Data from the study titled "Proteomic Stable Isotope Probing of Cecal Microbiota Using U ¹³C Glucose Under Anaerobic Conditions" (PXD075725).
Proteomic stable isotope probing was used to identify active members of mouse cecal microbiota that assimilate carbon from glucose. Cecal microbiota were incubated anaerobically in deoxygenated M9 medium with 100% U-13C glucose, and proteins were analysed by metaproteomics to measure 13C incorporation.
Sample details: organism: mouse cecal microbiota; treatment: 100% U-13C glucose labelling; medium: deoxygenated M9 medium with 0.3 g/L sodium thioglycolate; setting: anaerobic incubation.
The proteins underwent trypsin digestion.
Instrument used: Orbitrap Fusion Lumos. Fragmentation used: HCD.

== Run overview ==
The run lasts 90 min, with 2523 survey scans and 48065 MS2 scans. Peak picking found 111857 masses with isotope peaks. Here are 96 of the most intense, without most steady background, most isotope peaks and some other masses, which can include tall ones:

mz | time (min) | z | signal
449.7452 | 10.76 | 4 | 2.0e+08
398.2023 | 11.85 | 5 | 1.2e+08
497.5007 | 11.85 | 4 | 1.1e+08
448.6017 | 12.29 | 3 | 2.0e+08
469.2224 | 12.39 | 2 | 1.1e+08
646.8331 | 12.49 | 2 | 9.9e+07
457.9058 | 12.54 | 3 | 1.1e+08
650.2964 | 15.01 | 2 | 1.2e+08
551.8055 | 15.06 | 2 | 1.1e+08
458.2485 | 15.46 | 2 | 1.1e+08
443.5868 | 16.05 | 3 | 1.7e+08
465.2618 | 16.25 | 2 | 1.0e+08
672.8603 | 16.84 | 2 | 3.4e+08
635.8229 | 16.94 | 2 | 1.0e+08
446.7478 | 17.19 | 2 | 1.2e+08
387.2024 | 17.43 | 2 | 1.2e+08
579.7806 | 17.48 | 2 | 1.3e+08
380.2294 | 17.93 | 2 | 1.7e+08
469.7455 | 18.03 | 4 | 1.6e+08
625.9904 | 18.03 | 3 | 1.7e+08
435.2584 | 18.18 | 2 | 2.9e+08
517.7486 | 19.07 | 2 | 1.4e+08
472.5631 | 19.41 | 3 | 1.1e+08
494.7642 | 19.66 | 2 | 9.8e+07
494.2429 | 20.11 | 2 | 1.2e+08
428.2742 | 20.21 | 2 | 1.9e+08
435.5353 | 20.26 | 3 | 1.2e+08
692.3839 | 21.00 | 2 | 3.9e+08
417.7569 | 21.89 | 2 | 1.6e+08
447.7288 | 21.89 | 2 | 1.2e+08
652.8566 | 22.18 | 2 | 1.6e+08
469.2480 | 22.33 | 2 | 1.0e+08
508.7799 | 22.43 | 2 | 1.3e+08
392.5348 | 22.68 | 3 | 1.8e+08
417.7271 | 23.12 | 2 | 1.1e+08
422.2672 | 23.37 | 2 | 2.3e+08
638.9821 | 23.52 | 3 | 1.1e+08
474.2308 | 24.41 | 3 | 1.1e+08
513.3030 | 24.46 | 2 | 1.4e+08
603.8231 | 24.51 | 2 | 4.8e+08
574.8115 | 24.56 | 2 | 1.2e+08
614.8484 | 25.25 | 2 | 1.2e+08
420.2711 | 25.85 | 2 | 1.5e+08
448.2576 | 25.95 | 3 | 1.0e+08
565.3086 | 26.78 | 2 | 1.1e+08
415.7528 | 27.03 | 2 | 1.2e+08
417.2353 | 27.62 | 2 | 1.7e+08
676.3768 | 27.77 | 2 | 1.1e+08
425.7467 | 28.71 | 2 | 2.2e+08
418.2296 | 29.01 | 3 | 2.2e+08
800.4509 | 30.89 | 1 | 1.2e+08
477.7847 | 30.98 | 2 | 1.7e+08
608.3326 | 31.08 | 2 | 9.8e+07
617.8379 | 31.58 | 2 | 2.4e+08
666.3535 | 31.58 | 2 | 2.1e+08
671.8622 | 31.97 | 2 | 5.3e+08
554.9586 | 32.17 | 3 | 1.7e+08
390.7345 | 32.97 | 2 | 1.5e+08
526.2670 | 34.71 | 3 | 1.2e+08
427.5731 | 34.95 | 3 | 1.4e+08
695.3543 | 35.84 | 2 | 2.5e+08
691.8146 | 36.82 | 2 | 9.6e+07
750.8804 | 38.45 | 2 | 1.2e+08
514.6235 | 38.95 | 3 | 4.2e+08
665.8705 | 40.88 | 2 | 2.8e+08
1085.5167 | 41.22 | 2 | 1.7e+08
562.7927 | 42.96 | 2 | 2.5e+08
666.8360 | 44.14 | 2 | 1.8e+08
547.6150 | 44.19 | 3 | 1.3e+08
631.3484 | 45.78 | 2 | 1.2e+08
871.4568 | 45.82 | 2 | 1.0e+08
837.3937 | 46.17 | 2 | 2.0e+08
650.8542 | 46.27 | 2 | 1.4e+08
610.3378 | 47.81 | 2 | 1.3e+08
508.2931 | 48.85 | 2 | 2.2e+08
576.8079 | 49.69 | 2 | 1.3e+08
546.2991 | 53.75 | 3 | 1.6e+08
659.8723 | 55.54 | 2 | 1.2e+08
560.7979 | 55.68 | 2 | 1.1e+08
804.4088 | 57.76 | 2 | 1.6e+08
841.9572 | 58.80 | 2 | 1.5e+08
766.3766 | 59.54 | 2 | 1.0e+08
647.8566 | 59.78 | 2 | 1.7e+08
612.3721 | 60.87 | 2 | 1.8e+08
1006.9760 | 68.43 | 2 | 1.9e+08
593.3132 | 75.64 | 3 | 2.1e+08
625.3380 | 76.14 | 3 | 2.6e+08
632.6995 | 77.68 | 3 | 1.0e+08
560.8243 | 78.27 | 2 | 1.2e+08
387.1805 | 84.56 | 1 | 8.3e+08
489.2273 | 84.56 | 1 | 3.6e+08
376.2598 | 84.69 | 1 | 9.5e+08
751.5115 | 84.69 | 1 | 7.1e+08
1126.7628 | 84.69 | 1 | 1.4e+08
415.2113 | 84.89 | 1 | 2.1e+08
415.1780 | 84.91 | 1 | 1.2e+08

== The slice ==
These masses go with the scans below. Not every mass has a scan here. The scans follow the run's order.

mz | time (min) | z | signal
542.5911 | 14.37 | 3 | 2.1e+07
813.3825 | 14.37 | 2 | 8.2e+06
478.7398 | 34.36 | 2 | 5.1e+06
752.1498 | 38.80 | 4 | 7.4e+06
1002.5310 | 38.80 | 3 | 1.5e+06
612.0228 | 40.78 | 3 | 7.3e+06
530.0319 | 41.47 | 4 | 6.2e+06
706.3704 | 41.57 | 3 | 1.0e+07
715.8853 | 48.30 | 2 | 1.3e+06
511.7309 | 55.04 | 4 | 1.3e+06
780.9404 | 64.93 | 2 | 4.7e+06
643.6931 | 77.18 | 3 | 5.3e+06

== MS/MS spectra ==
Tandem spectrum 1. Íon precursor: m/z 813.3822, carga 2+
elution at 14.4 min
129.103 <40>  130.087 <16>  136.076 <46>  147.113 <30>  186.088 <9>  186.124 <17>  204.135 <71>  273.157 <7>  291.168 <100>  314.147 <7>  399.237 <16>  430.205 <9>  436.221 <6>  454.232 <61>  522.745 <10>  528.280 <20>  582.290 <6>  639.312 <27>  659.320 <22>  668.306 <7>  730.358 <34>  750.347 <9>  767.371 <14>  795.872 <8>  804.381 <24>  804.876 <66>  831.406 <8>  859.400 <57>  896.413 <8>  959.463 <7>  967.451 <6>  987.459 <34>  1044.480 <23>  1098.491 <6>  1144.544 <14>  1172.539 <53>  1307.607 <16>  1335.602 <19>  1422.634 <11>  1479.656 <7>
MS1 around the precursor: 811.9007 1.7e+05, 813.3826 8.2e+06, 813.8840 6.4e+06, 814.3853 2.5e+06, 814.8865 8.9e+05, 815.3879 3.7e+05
Match: RLEEMAEQGQYSGK [0.99]
Identified fragments: y3+ (291.168), y2+ (204.135), precursor-NH3++ (804.876), y4+ (454.232), b7+ (859.400), b10+ (1172.539), imm Y (136.076), y1-H2O+ (129.103), b6+ (730.358), b8+ (987.459), y1+ (147.113), y6+ (639.312), precursor-H2O++ (804.381), b9+ (1044.480), b5+ (659.320), b4+ (528.280), b11+ (1335.602), y2-H2O+ (186.124), y1-NH3+ (130.087), a11+ (1307.607), b3+ (399.237), y7+ (767.371), a10+ (1144.544), b12+ (1422.634), b9++ (522.745), internal QG (186.088), y7-NH3+ (750.347), b7++ (430.205), y8+ (896.413), a7+ (831.406), y3-H2O+ (273.157), b13+ (1479.656), a8+ (959.463), b11++ (668.306), internal QGQ (314.147), y4-H2O+ (436.221), y10+ (1098.491), y5+ (582.290), y9+ (967.451)

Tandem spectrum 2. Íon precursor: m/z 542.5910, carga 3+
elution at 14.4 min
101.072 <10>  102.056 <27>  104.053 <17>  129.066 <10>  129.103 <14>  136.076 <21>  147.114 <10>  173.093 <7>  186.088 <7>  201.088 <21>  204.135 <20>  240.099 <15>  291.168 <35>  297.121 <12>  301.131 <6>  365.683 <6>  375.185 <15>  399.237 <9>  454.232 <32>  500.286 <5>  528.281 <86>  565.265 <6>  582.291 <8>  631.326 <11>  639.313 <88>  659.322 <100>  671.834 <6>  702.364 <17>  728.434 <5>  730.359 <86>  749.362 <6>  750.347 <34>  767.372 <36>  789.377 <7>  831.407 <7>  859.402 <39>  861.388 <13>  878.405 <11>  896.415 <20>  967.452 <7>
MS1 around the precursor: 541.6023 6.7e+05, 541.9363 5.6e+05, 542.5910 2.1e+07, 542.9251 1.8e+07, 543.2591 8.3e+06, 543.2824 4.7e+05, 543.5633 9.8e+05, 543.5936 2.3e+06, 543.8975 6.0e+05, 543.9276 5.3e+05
The same neutral mass as scan 1, at another charge and at about the same time. Shared peaks include that scan's y2+, y3+, y4+, y5+, y6+, y7+, y8+ and y9+.
Match: RLEEMAEQGQYSGK [0.99]
Identified fragments: b5+ (659.322), y6+ (639.313), b6+ (730.359), b4+ (528.281), b7+ (859.402), y7+ (767.372), y3+ (291.168), y7-NH3+ (750.347), y4+ (454.232), imm E (102.056), imm Y (136.076), internal AE (201.088), y2+ (204.135), y8+ (896.415), a6+ (702.364), imm M (104.053), y7-H2O++ (375.185), y1-H2O+ (129.103), a5+ (631.326), y8-H2O+ (878.405), imm Q (101.072), y1+ (147.114), b3+ (399.237), y5+ (582.291), y9+ (967.452), internal QG (186.088), a7+ (831.407), internal AE-CO (173.093), y7-H2O+ (749.362), b6++ (365.683), y5-NH3+ (565.265), a4+ (500.286)

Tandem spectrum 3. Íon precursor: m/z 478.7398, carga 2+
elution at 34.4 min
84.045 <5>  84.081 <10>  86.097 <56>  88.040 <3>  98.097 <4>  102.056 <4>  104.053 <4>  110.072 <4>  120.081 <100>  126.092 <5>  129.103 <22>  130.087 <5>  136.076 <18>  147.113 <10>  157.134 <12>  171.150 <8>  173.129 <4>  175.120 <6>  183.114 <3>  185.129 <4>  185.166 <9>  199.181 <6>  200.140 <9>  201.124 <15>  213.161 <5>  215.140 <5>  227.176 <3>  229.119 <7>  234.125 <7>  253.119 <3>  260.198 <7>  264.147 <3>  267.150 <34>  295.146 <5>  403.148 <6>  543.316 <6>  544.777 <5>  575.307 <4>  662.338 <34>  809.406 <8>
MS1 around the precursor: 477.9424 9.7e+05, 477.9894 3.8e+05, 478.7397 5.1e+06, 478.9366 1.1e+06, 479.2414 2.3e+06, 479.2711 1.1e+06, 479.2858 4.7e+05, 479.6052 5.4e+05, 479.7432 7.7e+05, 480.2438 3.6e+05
Match: FFSADELK [0.99]
Identified fragments: imm F (120.081), imm L/I (86.097), y6+ (662.338), a2+ (267.150), y1-H2O+ (129.103), y1+ (147.113), imm K-NH3 (84.081), y7+ (809.406), y2+ (260.198), internal SADE (403.148), y1-NH3+ (130.087), imm E-H2O (84.045), b2+ (295.146), y5+ (575.307), imm E (102.056), imm D (88.040)

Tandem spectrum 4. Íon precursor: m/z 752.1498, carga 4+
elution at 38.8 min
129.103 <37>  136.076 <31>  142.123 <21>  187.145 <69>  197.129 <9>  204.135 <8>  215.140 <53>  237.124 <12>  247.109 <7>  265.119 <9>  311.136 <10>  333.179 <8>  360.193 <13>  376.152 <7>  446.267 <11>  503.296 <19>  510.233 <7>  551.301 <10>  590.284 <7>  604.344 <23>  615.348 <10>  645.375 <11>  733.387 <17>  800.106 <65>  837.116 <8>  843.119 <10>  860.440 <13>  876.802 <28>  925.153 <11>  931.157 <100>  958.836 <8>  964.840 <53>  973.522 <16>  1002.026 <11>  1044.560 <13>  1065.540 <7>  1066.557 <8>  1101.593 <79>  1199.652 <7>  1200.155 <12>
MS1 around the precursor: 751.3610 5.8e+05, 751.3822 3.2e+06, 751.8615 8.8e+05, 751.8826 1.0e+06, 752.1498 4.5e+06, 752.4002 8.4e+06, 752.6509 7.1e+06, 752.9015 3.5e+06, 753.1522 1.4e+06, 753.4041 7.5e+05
Match: ITYTEPGLKGDTATNTLKPATVETGATVR [0.90]
Identified fragments: y27+++ (931.157), y11+ (1101.593), a2+ (187.145), y24+++ (800.106), y28+++ (964.840), b2+ (215.140), imm Y (136.076), y26+++ (876.802), y6+ (604.344), y5+ (503.296), y7+ (733.387), y19++ (973.522), b3-H2O+ (360.193), internal TY-CO (237.124), y24++ iso1 (1200.155), y20++ (1002.026), y11++ (551.301), y25+++ (843.119), y12++ (615.348), internal TY (265.119), b2-H2O+ (197.129), y24++ (1199.652), b5-H2O+ (590.284), internal TY-H2O (247.109)

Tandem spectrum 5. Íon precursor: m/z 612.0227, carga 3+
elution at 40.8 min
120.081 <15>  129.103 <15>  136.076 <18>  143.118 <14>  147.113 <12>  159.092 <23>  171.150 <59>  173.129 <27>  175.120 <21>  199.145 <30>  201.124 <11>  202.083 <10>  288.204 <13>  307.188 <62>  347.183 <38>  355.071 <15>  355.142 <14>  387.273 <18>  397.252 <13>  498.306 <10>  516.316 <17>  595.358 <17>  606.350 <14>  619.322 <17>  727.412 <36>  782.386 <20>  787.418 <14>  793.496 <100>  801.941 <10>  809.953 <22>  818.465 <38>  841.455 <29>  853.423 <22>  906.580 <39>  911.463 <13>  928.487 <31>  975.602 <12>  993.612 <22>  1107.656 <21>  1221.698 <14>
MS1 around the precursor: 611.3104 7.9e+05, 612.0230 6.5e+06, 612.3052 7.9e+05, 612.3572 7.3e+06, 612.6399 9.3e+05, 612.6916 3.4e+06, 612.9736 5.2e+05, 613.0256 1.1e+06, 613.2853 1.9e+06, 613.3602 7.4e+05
Match: VVIRPVEISNNPEVIR [0.99]
Identified fragments: b7+ (793.496), y5++ (307.188), a2+ (171.150), b8+ (906.580), y14++ (818.465), y6+ (727.412), y8+ (928.487), b2+ (199.145), y7+ (841.455), internal IS-CO (173.129), y14-NH3++ (809.953), b9+ (993.612), b10+ (1107.656), y1+ (175.120), y3+ (387.273), y5-H2O+ (595.358), y4+ (516.316), b11+ (1221.698), precursor-NH3+++ (606.350), b7++ (397.252), y8-NH3+ (911.463), y2+ (288.204), b9-H2O+ (975.602), internal IS (201.124), y4-H2O+ (498.306), internal SN (202.083)

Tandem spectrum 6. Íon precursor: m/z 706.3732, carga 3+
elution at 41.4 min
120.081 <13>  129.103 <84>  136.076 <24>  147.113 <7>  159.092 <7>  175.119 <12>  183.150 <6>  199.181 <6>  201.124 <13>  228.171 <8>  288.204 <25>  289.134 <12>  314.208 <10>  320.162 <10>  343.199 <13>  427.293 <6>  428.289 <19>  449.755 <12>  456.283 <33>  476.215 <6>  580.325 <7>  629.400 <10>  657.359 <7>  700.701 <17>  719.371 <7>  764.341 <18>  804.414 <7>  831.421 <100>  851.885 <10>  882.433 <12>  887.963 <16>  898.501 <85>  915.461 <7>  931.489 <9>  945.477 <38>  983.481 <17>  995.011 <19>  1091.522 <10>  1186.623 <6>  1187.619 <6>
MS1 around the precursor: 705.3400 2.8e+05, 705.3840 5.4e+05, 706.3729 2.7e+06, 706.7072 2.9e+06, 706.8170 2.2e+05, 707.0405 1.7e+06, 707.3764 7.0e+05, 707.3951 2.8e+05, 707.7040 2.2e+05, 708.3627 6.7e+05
Match: KVDIPSYQC(cam)KPGDVIEIR [0.99]
Identified fragments: y14++ (831.421), y8+ (898.501), y16++ (945.477), b4+ (456.283), y2+ (288.204), imm Y (136.076), a4+ (428.289), y17++ (995.011), internal PSYQC(cam)K (764.341), precursor-NH3+++ (700.701), y15++ (887.963), b3+ (343.199), y1+ (175.119), y8++ (449.755), internal C(cam)K (289.134), b9+ (1091.522), y5+ (629.400), b8+ (931.489), b2+ (228.171), b16++ (915.461), y10+ iso1 (1187.619), internal PSYQ (476.215), y10+ (1186.623)

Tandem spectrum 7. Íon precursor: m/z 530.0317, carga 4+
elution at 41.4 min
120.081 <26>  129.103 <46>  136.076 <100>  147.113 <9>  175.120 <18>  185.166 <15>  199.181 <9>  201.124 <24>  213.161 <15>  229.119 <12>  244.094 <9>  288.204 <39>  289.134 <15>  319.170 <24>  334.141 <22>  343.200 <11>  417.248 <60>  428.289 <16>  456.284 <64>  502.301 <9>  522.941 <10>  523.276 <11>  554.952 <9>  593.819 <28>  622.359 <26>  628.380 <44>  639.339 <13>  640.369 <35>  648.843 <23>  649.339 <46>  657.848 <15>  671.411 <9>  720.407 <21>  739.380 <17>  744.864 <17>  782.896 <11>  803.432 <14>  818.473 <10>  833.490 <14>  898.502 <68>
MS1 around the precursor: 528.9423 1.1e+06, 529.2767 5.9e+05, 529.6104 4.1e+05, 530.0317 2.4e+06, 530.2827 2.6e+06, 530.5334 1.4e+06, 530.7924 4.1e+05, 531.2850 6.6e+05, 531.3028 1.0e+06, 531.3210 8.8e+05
Same neutral mass as scan 6, in a different charge state and at about the same time. The peaks in common include that scan's b3+, b4+, y1+, y2+ and y8+.
Match: KVDIPSYQC(cam)KPGDVIEIR [0.99]
Identified fragments: imm Y (136.076), y8+ (898.502), b4+ (456.284), y3+ (417.248), y11-NH3++ (649.339), y2+ (288.204), b6+ (640.369), y10++ (593.819), b6-H2O+ (622.359), internal DI-CO (201.124), y11-H2O++ (648.843), y1+ (175.120), y12++ (739.380), b13++ (744.864), a4+ (428.289), internal VI-CO (185.166), y11++ (657.848), internal VI (213.161), internal C(cam)K (289.134), b7+ (803.432), internal DI (229.119), y13++ (782.896), b3+ (343.200)

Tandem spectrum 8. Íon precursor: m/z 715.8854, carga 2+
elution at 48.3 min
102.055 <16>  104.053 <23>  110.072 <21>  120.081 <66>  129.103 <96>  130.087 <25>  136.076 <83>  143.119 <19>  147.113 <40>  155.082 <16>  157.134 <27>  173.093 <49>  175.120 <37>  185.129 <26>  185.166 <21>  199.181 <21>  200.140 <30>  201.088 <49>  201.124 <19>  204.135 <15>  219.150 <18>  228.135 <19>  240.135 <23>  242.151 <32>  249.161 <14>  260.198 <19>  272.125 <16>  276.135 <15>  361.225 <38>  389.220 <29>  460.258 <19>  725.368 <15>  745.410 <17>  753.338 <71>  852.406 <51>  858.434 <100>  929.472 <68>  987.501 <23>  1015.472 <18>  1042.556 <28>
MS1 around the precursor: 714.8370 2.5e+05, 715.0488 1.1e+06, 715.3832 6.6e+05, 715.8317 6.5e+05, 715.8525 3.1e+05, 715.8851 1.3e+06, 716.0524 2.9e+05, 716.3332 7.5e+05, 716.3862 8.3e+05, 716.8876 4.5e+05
Match: IAGFIAPQLSEER [0.99]
Identified fragments: y7+ (858.434), y8+ (929.472), imm F (120.081), a4+ (361.225), y1+ (175.120), b3+ (242.151), b4+ (389.220), y9+ (1042.556), a2+ (157.134), b2+ (185.129), imm E (102.055), internal AGF (276.135)

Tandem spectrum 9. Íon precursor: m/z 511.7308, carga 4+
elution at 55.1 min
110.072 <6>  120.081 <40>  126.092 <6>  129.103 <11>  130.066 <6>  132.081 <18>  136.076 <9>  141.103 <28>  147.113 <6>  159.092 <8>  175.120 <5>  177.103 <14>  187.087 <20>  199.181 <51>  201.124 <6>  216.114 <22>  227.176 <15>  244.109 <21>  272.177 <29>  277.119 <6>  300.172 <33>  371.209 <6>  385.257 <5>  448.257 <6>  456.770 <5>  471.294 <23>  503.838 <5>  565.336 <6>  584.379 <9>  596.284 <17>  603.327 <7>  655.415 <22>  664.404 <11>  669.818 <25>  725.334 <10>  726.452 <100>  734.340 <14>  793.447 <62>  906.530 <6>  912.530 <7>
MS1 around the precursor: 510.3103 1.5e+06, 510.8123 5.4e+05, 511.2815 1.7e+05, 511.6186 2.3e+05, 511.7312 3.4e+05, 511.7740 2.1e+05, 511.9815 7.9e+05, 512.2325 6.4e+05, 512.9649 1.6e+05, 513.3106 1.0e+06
Match: GWEGFEFGDHYDKMGIR [0.90]
Identified fragments: imm F (120.081), y11++ (669.818), a2+ (216.114), b2+ (244.109), y10++ (596.284), y12++ (734.340), y12-H2O++ (725.334), imm Y (136.076), imm W (159.092), imm H (110.072), y1+ (175.120)
Further peaks fit a co-eluting peptide: LIEVLTGFK (2+), giving y1+ (147.113), b2+ (227.176), y5+ (565.336), y6+ (664.404), y7+ (793.447), y8+ (906.530)

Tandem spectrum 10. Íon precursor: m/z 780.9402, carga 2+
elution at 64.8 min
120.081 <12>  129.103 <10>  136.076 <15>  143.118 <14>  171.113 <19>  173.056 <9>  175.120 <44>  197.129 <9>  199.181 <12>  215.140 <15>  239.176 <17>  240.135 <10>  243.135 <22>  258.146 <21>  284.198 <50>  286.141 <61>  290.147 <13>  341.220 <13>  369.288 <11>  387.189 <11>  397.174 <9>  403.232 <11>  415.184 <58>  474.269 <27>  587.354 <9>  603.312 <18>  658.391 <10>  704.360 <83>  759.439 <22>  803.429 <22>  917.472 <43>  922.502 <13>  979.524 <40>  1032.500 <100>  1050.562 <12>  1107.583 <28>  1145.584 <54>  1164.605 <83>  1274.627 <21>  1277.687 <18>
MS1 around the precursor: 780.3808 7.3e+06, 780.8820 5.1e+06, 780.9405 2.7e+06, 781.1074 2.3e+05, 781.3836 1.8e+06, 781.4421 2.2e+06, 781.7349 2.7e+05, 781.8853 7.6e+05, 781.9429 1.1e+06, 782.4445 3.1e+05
Match: IGIIGGAGYTAGELLR [0.99]
Identified fragments: y12+ (1164.605), b3+ (284.198), y1+ (175.120), y9+ (979.524), y11+ (1107.583), y7+ (759.439), b2+ (171.113), y13+ (1277.687), imm Y (136.076), a2+ (143.118), internal GIIG (341.220), y8+ (922.502), y10+ (1050.562), y6+ (658.391), y5+ (587.354)

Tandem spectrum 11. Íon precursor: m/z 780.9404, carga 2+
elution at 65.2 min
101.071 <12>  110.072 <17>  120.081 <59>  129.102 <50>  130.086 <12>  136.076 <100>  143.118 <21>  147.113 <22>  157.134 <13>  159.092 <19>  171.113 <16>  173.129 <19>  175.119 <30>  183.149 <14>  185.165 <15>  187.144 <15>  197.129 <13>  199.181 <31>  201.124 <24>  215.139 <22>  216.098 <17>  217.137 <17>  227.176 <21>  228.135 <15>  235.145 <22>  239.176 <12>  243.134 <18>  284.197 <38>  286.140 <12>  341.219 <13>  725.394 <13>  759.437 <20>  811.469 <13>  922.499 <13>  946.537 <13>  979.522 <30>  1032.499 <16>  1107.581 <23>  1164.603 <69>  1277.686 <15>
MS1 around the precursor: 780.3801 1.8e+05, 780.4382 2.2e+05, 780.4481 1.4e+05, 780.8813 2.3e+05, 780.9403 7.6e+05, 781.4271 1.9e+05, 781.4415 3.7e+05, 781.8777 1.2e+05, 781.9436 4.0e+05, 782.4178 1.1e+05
Same precursor as scan 10 and at about the same time. The peaks in common include that scan's b3+, y1+, y7+, y8+, y9+, y11+, y12+ and y13+.
Match: IGIIGGAGYTAGELLR [0.99]
Identified fragments: imm Y (136.076), y12+ (1164.603), b3+ (284.197), y9+ (979.522), y1+ (175.119), y11+ (1107.581), a2+ (143.118), y7+ (759.437), b2+ (171.113), internal IGG (228.135), y13+ (1277.686), internal GIIG (341.219), y8+ (922.499)

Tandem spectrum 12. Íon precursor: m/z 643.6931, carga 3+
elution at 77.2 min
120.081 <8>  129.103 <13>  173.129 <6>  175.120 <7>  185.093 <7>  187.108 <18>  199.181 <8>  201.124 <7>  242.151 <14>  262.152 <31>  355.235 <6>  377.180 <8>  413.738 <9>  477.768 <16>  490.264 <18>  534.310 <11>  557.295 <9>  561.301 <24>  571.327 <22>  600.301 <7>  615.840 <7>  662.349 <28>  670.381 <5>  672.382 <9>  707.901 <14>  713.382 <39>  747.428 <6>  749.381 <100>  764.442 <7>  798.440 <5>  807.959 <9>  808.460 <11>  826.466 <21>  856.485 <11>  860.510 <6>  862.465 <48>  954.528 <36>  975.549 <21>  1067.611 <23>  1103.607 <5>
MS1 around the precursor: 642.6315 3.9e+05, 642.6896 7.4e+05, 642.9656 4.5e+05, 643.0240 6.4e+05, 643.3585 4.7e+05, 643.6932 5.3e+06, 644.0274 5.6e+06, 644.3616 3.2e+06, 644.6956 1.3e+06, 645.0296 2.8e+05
Match: GVKDEALLQLISTAIDSR [0.99]
Identified fragments: y7+ (749.381), y8+ (862.465), b7+ (713.382), b9+ (954.528), y2+ (262.152), y6+ (662.349), y5+ (561.301), b10+ (1067.611), b8+ (826.466), y9+ (975.549), y4+ (490.264), b9++ (477.768), internal LQ (242.151), a2+ (129.103), b10++ (534.310), b8-H2O+ (808.460), b8++ (413.738), y3+ (377.180), b6+ (600.301), internal IS (201.124), y1+ (175.120), internal LLQ (355.235), internal IS-CO (173.129), y10+ (1103.607)

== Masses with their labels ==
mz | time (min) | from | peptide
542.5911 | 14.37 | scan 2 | RLEEMAEQGQYSGK
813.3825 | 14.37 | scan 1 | RLEEMAEQGQYSGK
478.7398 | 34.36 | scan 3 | FFSADELK
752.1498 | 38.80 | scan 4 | ITYTEPGLKGDTATNTLKPATVETGATVR
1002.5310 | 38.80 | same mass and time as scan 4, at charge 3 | ITYTEPGLKGDTATNTLKPATVETGATVR
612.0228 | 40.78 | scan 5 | VVIRPVEISNNPEVIR
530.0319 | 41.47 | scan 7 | KVDIPSYQC(cam)KPGDVIEIR
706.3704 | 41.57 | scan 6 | KVDIPSYQC(cam)KPGDVIEIR
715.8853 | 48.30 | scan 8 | IAGFIAPQLSEER
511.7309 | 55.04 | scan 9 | GWEGFEFGDHYDKMGIR
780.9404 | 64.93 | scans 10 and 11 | IGIIGGAGYTAGELLR
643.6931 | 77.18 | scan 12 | GVKDEALLQLISTAIDSR